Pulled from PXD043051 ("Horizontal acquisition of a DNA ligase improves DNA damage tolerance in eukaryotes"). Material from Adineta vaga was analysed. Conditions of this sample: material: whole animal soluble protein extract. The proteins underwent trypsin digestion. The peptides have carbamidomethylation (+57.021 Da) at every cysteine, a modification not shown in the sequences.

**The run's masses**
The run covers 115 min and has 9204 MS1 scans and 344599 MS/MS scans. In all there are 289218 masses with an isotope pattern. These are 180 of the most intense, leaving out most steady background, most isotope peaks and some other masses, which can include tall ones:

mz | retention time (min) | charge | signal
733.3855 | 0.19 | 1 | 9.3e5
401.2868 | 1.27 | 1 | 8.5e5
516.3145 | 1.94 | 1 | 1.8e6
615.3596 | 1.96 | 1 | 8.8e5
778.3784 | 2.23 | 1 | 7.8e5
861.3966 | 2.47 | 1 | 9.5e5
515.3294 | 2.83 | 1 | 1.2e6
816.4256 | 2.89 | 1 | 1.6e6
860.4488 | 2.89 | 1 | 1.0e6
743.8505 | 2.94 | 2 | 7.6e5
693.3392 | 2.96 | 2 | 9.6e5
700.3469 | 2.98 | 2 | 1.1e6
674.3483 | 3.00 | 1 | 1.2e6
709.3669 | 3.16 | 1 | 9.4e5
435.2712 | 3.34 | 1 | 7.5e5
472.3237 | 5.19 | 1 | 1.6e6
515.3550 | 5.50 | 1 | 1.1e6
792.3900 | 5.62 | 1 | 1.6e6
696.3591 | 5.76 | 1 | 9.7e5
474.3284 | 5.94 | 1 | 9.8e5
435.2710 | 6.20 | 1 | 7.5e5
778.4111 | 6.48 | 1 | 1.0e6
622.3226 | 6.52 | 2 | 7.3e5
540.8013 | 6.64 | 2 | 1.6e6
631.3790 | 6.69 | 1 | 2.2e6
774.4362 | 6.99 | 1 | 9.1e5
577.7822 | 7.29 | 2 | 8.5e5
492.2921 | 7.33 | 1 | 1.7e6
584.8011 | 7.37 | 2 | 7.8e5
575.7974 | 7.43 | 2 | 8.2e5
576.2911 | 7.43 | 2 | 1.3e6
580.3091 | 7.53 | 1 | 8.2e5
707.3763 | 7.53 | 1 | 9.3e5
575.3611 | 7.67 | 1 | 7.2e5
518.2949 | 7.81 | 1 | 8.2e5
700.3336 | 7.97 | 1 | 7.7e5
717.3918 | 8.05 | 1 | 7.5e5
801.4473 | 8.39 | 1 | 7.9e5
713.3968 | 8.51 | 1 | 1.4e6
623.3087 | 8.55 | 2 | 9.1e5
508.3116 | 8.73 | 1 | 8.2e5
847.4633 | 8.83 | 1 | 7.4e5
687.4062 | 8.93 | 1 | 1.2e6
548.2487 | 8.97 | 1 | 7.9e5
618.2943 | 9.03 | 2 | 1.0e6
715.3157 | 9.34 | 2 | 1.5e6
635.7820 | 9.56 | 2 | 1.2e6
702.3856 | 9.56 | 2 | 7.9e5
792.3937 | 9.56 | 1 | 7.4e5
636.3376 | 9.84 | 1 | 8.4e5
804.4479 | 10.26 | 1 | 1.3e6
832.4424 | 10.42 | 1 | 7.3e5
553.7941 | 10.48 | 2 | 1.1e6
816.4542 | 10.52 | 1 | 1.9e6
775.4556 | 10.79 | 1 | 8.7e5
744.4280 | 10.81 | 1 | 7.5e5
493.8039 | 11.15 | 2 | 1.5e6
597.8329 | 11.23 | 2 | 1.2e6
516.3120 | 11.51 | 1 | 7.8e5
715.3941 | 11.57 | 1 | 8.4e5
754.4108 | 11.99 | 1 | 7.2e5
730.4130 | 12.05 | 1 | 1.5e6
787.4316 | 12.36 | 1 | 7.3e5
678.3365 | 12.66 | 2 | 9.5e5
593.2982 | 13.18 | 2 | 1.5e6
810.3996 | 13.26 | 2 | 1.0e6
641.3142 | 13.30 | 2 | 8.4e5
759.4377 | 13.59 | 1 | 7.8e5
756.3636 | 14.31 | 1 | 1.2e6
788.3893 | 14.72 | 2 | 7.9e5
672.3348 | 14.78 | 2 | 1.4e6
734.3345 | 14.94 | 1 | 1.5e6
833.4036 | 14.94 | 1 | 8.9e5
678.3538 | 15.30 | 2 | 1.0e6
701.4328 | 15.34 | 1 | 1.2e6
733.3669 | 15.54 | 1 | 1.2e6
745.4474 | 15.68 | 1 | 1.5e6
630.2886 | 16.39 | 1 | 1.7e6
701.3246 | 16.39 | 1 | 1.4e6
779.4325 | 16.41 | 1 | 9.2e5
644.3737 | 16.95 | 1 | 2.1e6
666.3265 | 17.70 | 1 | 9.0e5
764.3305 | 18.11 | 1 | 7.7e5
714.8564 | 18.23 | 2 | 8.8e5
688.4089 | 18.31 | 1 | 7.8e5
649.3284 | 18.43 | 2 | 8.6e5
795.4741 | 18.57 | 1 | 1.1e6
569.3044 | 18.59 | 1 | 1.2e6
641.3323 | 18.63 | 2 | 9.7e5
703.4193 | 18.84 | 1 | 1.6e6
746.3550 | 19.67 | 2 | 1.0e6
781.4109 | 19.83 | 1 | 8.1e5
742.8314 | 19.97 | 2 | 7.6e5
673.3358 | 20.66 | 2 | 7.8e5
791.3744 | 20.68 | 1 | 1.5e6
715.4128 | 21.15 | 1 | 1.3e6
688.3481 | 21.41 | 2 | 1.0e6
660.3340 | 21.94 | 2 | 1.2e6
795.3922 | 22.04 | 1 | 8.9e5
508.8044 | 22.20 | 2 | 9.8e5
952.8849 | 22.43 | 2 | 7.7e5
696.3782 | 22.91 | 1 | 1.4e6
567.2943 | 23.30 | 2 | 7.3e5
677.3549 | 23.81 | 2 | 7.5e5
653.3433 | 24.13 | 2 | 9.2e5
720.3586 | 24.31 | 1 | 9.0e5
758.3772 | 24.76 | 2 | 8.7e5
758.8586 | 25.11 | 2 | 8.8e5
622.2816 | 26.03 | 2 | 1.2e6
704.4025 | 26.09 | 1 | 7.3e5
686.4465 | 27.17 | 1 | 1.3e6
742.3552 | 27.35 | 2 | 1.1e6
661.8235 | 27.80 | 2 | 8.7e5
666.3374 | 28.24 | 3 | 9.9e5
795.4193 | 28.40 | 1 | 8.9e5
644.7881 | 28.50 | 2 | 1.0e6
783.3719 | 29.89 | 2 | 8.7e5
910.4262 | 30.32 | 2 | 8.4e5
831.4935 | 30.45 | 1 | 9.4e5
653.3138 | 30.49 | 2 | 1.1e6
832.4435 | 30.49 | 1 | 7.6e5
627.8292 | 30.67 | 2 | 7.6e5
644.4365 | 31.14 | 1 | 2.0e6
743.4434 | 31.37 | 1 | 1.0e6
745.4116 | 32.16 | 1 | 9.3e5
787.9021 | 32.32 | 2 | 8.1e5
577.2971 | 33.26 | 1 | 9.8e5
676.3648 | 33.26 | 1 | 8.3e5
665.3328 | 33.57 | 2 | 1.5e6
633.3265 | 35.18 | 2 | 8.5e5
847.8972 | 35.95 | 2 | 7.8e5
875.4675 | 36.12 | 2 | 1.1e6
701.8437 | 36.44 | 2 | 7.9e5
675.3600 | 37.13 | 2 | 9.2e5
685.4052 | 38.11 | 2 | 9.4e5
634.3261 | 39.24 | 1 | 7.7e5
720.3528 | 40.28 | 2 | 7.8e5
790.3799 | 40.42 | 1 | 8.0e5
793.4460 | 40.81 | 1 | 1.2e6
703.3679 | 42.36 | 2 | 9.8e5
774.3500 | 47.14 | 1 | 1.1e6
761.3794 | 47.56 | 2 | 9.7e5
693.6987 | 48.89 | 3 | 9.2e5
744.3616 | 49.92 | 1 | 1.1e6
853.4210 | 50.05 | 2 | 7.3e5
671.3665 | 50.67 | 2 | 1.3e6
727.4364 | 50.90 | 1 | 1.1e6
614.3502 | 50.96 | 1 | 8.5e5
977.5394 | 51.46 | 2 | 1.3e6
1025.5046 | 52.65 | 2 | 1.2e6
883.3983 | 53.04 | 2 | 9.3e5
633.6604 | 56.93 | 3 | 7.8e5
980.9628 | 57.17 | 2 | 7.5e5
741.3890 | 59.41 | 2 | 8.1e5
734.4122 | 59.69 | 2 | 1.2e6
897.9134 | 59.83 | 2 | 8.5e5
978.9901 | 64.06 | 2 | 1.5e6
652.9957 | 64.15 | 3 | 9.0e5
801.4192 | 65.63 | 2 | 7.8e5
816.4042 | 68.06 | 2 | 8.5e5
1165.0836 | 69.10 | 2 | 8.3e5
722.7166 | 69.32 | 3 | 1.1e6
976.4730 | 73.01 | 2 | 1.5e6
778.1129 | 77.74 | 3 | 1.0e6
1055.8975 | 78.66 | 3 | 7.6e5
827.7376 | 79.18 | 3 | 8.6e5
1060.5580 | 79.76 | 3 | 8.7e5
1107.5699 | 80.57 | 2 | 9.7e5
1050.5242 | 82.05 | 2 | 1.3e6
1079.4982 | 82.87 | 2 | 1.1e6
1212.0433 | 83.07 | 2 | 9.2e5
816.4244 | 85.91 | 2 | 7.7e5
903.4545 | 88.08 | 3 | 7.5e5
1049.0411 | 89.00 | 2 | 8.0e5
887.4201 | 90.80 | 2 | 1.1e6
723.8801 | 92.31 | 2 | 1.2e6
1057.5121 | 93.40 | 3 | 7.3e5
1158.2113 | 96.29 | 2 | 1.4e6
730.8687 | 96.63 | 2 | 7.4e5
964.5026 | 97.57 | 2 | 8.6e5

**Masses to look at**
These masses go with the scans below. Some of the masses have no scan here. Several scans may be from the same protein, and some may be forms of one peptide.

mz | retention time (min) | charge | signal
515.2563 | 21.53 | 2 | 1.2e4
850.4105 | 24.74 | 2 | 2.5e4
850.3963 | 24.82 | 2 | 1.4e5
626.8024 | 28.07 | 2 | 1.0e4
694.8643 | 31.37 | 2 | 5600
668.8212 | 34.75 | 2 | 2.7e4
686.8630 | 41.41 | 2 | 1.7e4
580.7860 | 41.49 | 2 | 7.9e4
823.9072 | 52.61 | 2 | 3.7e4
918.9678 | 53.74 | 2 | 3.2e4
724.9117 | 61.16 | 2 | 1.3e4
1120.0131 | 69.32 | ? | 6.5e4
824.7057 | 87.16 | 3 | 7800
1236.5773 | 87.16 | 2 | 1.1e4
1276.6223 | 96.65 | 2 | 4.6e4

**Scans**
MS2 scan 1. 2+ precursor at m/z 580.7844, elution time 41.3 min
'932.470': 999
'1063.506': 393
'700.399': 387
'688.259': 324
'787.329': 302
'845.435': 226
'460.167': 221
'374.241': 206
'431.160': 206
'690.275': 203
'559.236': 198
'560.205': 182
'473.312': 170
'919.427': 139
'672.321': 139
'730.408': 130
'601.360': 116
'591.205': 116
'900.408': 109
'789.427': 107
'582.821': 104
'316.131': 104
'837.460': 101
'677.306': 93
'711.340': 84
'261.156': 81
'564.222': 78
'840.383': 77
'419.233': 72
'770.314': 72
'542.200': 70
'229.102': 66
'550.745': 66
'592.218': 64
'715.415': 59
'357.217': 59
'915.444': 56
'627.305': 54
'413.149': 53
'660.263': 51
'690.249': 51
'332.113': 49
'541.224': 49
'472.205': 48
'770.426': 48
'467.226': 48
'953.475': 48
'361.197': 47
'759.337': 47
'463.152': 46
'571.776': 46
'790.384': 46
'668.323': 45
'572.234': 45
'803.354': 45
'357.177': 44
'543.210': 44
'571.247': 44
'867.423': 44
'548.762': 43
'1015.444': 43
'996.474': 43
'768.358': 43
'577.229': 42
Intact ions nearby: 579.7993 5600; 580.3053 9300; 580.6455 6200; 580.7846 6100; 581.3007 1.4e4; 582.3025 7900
Peak identities:
229.102,b2
261.156,y2
316.131,b3
357.177,int(EQV)
357.217,y3-NH3
374.241,y3
413.149,b4-H2O
431.160,b4
460.167,int(SDEQ)
463.152,int(MSDE)
472.205,int(DEQV)
473.312,y4
542.200,b5-H2O
560.205,b5
571.776,precursor-H2O++
601.360,y5
660.263,a6
688.259,b6
730.408,y6
759.337,a7
770.314,b7-NH3
787.329,b7
845.435,y7
900.408,b8
915.444,y8-NH3
932.470,y8
1063.506,y9
Candidates:
1) PMSDEQVLNK - secure

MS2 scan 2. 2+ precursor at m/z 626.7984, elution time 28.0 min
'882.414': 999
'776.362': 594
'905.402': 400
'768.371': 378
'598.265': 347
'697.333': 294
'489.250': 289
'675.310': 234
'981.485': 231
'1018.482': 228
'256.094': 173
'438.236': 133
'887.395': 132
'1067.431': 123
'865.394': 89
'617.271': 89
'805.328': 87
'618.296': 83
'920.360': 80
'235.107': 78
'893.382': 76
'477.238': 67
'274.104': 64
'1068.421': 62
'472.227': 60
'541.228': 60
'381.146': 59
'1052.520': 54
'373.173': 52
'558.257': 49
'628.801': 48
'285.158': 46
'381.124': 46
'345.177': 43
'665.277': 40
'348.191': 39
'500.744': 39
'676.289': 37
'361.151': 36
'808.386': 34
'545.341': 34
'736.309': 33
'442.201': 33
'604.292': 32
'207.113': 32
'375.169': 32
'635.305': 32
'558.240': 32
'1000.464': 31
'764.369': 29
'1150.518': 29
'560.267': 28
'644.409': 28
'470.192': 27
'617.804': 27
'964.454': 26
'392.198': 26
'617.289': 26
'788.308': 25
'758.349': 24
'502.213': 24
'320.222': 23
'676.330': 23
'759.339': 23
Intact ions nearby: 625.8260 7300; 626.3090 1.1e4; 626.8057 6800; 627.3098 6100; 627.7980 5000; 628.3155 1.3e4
Peak identities: nothing assigned
Candidates: not identified

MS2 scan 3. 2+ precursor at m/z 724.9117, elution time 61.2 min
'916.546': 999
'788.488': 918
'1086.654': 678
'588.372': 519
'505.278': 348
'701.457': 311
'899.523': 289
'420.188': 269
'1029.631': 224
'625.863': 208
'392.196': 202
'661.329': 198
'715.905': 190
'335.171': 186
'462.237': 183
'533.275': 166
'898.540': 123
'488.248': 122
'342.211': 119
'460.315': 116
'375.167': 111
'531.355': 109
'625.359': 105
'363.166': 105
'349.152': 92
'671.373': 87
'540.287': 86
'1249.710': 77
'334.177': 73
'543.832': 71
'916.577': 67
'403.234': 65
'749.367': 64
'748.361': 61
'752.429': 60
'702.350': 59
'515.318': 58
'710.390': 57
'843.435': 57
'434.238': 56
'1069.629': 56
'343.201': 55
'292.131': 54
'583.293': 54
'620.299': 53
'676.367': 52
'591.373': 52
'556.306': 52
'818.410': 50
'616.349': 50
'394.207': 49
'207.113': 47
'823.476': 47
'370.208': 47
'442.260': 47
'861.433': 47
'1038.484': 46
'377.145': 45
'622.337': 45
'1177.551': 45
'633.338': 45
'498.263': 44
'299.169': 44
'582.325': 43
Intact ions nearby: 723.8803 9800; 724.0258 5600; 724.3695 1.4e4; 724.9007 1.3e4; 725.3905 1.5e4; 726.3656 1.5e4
Peak identities:
292.131,int(GAY)
299.169,int(GIQ)
334.177,int(YGI)
335.171,a4
349.152,int(GAYG)
363.166,b4
392.196,a5
420.188,b5
460.315,y4
462.237,int(YGIQ)
505.278,a6
515.318,y10++
531.355,y5
533.275,b6
543.832,y11++
588.372,y6
616.349,y12-H2O++
625.359,y12++
633.338,a7
661.329,b7
701.457,y7
715.905,precursor-H2O++
748.361,b8
788.488,y8
843.435,b9-H2O
861.433,b9
898.540,y9-H2O
899.523,y9-NH3
916.546,y9
1029.631,y10
1069.629,y11-NH3
1086.654,y11
1249.710,y12
Candidates:
1) AGAYGIQSLGATLVK - secure

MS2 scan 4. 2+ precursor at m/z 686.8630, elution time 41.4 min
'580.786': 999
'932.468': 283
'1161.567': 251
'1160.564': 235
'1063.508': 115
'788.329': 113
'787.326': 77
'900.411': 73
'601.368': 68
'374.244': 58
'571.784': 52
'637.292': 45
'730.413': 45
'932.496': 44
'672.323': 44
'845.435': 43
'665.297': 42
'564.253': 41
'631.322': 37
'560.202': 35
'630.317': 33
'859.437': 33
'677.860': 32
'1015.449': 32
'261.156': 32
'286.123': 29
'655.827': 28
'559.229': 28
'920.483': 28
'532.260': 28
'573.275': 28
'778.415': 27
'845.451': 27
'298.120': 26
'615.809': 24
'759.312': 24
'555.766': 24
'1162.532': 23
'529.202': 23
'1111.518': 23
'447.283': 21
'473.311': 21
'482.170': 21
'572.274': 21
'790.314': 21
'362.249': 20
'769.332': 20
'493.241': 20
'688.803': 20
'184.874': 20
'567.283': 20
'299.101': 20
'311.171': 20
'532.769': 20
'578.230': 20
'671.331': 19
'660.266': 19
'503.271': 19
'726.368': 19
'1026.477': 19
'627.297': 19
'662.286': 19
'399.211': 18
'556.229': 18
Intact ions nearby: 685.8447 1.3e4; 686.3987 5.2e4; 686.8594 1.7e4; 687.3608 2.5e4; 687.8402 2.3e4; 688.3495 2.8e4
Against scan 1, this peptide measures about 212.16 Da heavier. Shared peaks include scan 1's y2, y3, y4, y5, y6, y7, y8 and y9. Moved by the same mass: scan 1's b6 to 900.411 (b8 here).
Peak identities:
261.156,y2
374.244,y3
473.311,y4
532.260,y9++
560.202,int(PMSDE)
571.784,y10-H2O++
572.274,y10-NH3++
580.786,y10++
601.368,y5
630.317,y11++
677.860,precursor-H2O++
730.413,y6
845.435,y7
900.411,b8
932.468,y8
1063.508,y9
1160.564,y10
1161.567,y10 isotope
Candidates:
1) IVPMSDEQVLNK - secure

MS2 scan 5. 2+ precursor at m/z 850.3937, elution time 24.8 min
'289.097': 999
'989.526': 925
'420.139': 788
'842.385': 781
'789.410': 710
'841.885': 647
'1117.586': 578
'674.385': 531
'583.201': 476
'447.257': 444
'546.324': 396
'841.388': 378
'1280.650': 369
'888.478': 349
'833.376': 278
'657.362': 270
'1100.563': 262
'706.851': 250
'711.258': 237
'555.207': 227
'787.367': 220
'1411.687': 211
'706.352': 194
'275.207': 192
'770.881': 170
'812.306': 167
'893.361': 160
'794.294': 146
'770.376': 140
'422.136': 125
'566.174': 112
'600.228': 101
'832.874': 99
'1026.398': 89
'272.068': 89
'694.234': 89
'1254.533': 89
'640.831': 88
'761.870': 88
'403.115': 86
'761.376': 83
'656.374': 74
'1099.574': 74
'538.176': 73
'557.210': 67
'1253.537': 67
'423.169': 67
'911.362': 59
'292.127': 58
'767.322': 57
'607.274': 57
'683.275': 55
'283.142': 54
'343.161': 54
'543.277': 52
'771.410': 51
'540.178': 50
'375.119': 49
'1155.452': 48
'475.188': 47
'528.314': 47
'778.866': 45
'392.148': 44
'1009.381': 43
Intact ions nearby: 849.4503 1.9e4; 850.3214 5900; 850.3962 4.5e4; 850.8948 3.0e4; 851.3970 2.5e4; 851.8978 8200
Peak identities: nothing assigned
Candidates: unassigned

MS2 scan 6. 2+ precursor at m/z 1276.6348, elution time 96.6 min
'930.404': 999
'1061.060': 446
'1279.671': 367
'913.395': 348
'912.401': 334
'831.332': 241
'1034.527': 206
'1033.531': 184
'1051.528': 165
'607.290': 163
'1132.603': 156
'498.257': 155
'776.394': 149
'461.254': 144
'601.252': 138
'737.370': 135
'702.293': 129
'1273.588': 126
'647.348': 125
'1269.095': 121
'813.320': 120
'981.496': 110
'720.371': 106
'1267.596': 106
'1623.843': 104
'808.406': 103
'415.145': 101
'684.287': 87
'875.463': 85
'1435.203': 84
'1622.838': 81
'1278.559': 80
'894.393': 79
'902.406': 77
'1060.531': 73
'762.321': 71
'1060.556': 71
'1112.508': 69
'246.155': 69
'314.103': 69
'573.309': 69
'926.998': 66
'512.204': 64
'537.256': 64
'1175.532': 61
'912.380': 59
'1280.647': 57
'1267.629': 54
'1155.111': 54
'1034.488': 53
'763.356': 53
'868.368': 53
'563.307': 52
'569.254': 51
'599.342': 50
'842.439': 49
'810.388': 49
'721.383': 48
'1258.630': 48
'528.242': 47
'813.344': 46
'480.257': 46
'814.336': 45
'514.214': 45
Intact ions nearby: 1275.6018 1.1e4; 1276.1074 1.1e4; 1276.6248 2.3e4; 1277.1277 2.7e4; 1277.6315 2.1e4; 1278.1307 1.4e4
Peak identities: nothing assigned
Candidates: unidentified
Some peaks fit a peptide that may have been co-isolated: LCYVALDFEQEMATAASSSSLEK, 2+, precursor 1275.59. Ions: y5 563.307, b5 607.290, b6 720.371, y7 737.370, y8 808.406, y11 1051.528

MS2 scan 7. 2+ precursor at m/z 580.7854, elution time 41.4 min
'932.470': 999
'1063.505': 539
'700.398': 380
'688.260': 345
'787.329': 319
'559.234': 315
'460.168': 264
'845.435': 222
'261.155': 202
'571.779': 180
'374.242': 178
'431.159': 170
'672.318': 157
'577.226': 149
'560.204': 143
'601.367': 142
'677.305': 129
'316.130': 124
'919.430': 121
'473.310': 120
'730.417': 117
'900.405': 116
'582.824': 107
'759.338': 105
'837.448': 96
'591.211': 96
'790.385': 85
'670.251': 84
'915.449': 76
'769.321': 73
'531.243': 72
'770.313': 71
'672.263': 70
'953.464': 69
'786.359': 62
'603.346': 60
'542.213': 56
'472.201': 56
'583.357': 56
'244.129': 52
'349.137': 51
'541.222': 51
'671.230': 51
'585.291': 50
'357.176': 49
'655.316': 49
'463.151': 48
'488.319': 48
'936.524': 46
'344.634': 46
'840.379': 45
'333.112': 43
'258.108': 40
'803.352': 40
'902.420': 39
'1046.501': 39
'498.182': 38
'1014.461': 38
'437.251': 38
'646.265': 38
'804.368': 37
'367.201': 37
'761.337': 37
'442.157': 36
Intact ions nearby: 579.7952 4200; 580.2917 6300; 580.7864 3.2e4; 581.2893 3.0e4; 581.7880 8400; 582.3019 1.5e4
The same precursor as scan 1 and at about the same time. The peaks in common include that scan's y2, y3, y4, y5, y6, y7, y8 and y9.
Peak identities:
244.129,y2-NH3
258.108,int(EQ)
261.155,y2
316.130,b3
357.176,int(EQV)
374.242,y3
431.159,b4
460.168,int(SDEQ)
463.151,int(MSDE)
472.201,int(DEQV)
473.310,y4
560.204,b5
571.779,precursor-H2O++
601.367,y5
670.251,b6-H2O
671.230,b6-NH3
688.260,b6
730.417,y6
759.338,a7
769.321,b7-H2O
770.313,b7-NH3
787.329,b7
845.435,y7
900.405,b8
915.449,y8-NH3
932.470,y8
1014.461,b9
1063.505,y9
Candidates:
1) PMSDEQVLNK - secure

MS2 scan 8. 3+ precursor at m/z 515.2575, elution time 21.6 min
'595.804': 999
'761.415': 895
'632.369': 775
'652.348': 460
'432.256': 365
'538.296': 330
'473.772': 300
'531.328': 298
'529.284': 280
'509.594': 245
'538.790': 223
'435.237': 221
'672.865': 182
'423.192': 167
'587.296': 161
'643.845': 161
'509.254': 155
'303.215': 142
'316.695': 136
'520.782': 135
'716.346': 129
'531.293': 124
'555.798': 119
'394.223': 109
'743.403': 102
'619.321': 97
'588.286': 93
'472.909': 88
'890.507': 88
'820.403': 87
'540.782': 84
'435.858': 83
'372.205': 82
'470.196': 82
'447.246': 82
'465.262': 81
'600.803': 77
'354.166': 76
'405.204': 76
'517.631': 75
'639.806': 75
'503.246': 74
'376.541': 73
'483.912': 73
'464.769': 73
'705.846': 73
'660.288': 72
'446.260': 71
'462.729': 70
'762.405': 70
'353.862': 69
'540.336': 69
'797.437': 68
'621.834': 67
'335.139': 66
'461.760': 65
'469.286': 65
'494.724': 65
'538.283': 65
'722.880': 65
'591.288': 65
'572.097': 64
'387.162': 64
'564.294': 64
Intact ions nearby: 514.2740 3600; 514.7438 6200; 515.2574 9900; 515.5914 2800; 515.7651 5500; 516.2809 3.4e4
Peak identities: nothing assigned
Candidates: no peptide assigned

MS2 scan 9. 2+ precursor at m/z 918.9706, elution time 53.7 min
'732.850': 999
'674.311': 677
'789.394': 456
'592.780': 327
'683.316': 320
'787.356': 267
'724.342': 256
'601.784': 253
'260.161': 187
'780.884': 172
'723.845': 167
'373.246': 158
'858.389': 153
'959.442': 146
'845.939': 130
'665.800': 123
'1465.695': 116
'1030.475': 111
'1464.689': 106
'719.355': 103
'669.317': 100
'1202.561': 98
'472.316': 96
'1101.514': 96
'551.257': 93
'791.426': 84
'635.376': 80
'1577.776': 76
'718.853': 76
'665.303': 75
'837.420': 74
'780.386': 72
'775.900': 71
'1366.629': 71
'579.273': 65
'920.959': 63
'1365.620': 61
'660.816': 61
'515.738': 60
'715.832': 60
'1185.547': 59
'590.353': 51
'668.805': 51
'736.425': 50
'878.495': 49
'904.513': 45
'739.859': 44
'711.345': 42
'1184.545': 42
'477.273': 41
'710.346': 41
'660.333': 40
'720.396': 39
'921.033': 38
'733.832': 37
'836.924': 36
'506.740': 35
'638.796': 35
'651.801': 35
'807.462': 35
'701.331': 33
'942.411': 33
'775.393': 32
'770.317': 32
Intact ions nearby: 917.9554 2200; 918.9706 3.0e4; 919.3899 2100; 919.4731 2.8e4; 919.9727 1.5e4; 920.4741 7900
Peak identities:
260.161,y2
373.246,y3
472.316,y4
477.273,int(TYVI)
506.740,b10-H2O++
515.738,b10++
551.257,b11++
592.780,b12-H2O++
601.784,b12++
635.376,y5
674.311,b13-H2O++
683.316,b13++
723.845,b14-H2O++
724.342,b14-NH3++
732.850,b14++
736.425,y6
770.317,b7-NH3
780.386,b15-H2O++
780.884,b15-NH3++
787.356,b7
789.394,b15++
807.462,y7
836.924,b16-H2O++
837.420,b16-NH3++
845.939,b16++
858.389,b8
878.495,y8
942.411,b9-NH3
959.442,b9
1030.475,b10
1101.514,b11
1184.545,b12-H2O
1185.547,b12-NH3
1202.561,b12
1365.620,b13
1366.629,b13 isotope
1464.689,b14
1465.695,b14 isotope
1577.776,b15
Candidates:
1) KNNNCGVATAATYVIIQ - secure

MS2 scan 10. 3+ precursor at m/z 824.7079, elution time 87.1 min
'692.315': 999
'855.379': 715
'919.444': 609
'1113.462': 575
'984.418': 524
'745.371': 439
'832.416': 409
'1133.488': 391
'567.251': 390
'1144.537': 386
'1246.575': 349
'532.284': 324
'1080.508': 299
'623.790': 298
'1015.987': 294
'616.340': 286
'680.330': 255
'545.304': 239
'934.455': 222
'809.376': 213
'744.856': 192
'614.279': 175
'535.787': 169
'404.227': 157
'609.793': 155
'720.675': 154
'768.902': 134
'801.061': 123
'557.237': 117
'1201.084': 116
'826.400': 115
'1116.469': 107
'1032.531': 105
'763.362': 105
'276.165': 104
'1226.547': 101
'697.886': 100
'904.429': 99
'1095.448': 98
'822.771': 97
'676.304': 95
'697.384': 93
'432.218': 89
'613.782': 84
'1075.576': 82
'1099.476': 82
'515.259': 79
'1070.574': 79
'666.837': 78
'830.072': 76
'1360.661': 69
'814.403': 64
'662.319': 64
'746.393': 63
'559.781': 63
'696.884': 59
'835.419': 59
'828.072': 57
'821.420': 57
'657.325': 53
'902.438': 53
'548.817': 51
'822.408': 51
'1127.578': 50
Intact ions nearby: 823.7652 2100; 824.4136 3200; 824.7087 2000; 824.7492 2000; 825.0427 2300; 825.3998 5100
Peak identities:
276.165,y2
404.227,y3
515.259,y4-NH3
532.284,y4
557.237,y8++
567.251,b9++
613.782,y9++
623.790,b10++
676.304,b5
680.330,b11++
692.315,y5
744.856,b12++
809.376,b13++
855.379,y6
904.429,b7
984.418,y7
1095.448,y8-H2O
1113.462,y8
1116.469,b9-NH3
1133.488,b9
1226.547,y9
1246.575,b10
Candidates:
1) YFDHIDINDLLEEYCQQTR - secure

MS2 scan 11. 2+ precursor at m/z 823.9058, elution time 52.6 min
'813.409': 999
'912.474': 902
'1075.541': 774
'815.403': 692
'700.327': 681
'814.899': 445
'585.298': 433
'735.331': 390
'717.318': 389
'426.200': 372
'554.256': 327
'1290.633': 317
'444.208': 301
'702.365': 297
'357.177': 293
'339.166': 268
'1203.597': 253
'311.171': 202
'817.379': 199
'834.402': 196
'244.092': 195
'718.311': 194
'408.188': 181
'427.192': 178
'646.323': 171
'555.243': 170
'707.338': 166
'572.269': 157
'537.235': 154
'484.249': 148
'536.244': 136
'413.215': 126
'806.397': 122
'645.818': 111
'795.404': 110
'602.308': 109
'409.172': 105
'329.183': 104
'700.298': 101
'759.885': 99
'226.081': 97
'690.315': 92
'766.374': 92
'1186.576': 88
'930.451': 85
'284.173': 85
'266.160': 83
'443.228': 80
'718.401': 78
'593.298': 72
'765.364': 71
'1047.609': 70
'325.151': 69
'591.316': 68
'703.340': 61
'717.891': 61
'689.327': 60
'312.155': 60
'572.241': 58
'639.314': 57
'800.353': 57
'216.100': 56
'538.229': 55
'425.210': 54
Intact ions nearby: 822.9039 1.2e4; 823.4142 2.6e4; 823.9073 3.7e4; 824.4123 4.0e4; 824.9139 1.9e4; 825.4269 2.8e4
Peak identities:
216.100,a2
226.081,b2-H2O
244.092,b2
266.160,y2-H2O
284.173,y2
329.183,a3
339.166,b3-H2O
357.177,b3
413.215,y3
426.200,b4-H2O
443.228,int(NLSQ)
444.208,b4
484.249,y4
554.256,b5-H2O
555.243,b5-NH3
572.269,b5
585.298,y5
593.298,y10-H2O++
602.308,y10++
645.818,y11++
646.323,y11++ isotope
700.327,y6
702.365,y12++
707.338,a6
717.318,b6-H2O
718.311,b6-NH3
735.331,b6
795.404,y7-H2O
813.409,y7
814.899,precursor-H2O++
815.403,precursor-H2O++ isotope
817.379,b7-NH3
834.402,b7
912.474,y8
930.451,b8-NH3
1075.541,y9
1186.576,y10-NH3
1203.597,y10
1290.633,y11
Candidates:
1) ENLSQYVIDTAEHK - secure

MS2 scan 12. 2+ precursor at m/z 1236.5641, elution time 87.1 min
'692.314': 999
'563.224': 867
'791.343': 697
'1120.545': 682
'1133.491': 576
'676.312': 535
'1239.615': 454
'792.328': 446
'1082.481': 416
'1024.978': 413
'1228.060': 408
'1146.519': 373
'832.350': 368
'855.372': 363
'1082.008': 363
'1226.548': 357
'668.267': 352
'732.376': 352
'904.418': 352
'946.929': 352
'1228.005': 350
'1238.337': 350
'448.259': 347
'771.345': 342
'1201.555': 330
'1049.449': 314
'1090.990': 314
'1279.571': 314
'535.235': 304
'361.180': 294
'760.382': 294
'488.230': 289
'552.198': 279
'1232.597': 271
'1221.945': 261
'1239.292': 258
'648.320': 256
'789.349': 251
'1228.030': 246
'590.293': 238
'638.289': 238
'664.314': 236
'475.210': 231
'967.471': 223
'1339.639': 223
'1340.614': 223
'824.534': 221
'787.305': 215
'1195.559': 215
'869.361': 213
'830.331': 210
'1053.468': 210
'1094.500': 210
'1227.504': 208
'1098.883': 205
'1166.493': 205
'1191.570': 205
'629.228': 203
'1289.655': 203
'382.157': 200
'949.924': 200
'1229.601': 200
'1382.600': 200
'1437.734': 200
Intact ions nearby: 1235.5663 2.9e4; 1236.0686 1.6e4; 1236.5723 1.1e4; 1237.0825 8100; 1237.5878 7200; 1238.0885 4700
Same neutral mass as scan 10, in a different charge state and at about the same time. Recurring here: that scan's b5, b7, b9, y5, y6 and y9.
Peak identities:
563.224,b4
676.312,b5
692.314,y5
791.343,b6
855.372,y6
904.418,b7
946.929,y15-NH3++
1133.491,b9
1146.519,y18-NH3++
1226.548,y9
1228.060,precursor-NH3++
1339.639,y10
Candidates:
1) YFDHIDINDLLEEYCQQTR - probable

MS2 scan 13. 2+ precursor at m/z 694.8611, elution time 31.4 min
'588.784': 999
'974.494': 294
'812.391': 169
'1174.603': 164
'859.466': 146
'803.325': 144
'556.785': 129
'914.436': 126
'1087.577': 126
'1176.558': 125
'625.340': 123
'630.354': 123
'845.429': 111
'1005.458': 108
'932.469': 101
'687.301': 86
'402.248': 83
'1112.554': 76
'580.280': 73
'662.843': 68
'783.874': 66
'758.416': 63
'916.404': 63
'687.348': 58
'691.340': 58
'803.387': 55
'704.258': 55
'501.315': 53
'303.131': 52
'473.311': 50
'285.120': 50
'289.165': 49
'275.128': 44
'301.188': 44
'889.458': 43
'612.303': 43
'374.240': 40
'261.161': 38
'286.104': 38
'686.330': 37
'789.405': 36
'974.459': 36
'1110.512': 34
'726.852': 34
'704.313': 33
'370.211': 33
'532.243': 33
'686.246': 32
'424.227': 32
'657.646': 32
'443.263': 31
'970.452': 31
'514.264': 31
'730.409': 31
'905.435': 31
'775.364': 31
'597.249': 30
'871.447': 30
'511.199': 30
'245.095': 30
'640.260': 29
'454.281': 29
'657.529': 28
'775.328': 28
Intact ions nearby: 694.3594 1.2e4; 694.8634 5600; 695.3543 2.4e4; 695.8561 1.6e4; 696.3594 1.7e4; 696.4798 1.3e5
Relative to scan 4, this peptide measures about 16.00 Da heavier. The peaks in common include scan 4's y2, y3, y4, y6, y7 and y8. Moved by the same mass, divided by the ion's charge: scan 4's b8 to 916.404, y10 to 1176.558, y10++ to 588.784.
Peak identities:
261.161,y2
374.240,y3
473.311,y4
556.785,y10-CH4SO++
588.784,y10++
704.258,int(PM(+15.99)SDEQ)
730.409,y6
845.429,y7
916.404,b8
932.469,y8
1112.554,y10-CH4SO
1176.558,y10
Candidates:
1) IVPM(+15.99)SDEQVLNK - secure
Probable second peptide in the scan: SQSIDTQEVINR, 2+, precursor 695.36. Ions: b3 303.131, y3 402.248, y4 501.315, y5 630.354, y6 758.416, y7 859.466, y8 974.494, y9 1087.577, y10 1174.603

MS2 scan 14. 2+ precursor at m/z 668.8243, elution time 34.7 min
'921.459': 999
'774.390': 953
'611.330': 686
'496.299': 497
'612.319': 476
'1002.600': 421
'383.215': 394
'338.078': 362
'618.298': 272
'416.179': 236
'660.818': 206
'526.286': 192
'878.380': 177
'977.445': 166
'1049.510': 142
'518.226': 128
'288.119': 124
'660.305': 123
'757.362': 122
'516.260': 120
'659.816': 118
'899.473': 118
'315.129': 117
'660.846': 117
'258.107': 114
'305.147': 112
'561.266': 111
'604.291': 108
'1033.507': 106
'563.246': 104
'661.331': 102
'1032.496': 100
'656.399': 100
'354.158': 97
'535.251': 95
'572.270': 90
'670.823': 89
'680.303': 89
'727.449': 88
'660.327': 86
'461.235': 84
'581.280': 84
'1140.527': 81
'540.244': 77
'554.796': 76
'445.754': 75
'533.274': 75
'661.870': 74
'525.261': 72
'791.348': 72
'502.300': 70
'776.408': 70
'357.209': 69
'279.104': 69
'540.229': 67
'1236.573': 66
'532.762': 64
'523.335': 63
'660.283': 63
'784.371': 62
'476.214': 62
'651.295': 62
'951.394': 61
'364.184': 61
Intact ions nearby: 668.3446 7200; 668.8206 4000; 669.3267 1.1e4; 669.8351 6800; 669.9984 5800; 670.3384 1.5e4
Peak identities:
258.107,int(EQ)
288.119,b3
315.129,int(GEQ)
383.215,y3
416.179,b4
461.235,y7++
496.299,y4
516.260,y8-H2O++
525.261,y8++
535.251,a5
563.246,b5
611.330,y5
618.298,y10++
659.816,precursor-H2O++
660.305,precursor-NH3++
757.362,y6-NH3
774.390,y6
921.459,y7
1032.496,y8-NH3
1033.507,y8-NH3 isotope
1049.510,y8
Candidates:
1) TGEQFYDIAHR - secure

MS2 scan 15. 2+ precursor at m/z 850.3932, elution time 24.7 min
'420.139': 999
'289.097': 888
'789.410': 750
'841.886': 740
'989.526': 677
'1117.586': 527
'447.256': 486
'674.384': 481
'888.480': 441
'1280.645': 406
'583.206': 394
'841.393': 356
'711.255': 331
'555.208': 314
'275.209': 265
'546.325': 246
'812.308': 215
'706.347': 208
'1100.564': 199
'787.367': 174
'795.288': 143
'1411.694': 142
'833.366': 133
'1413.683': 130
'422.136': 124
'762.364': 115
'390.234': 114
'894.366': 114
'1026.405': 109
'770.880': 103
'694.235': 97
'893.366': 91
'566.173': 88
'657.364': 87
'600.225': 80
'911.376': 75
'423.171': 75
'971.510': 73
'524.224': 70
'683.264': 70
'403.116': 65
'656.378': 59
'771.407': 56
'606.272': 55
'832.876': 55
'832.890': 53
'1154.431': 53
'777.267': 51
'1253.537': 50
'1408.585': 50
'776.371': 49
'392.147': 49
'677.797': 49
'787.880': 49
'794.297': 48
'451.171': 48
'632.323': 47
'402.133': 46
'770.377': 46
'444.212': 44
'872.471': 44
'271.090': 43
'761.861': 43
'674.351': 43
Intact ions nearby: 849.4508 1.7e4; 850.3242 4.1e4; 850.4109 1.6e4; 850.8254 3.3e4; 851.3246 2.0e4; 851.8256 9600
Peak identities: nothing assigned
Candidates: no confident match

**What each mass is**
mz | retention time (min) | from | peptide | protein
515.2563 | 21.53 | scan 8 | unknown | -
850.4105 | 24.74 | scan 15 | unknown | -
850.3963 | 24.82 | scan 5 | unknown | -
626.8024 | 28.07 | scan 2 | unknown | -
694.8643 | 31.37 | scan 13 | IVPM(+15.99)SDEQVLNK | Counting factor associated protein D (A0A818SXS0)
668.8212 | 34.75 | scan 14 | TGEQFYDIAHR | Alpha N-terminal protein methyltransferase 1 (A0A815MFX4)
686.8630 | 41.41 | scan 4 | IVPMSDEQVLNK | Counting factor associated protein D (A0A818SXS0)
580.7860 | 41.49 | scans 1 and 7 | PMSDEQVLNK | Counting factor associated protein D (A0A818SXS0)
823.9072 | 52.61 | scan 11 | ENLSQYVIDTAEHK | Ribosome assembly protein 1 (A0A819N3D7)
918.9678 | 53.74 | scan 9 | KNNNCGVATAATYVIIQ | a variant or close relative of Counting factor associated protein D (A0A818SXS0)
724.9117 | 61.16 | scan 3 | AGAYGIQSLGATLVK | a variant or close relative of Ribosome assembly protein 1 (A0A819N3D7)
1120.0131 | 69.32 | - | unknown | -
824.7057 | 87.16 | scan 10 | YFDHIDINDLLEEYCQQTR | Alpha N-terminal protein methyltransferase 1 (A0A815MFX4)
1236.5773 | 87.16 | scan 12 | YFDHIDINDLLEEYCQQTR | Alpha N-terminal protein methyltransferase 1 (A0A815MFX4)
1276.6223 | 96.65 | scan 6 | unknown | -

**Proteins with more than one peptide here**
- Scans 1, 4, 7, 9 and 13: 3 peptides of Counting factor associated protein D (OKA104_LOCUS10336, A0A818SXS0, Adineta steineri) or of its close relatives.
- Scans 3 and 11: 2 peptides of Ribosome assembly protein 1 (OKA104_LOCUS29061, A0A819N3D7, Adineta steineri) or of its close relatives.
- Scans 10, 12 and 14: 2 peptides of Alpha N-terminal protein methyltransferase 1 (EDS130_LOCUS28970, A0A815MFX4, Adineta ricciae). These scans cover residues 95-113 and 203-213 of its 244 residues.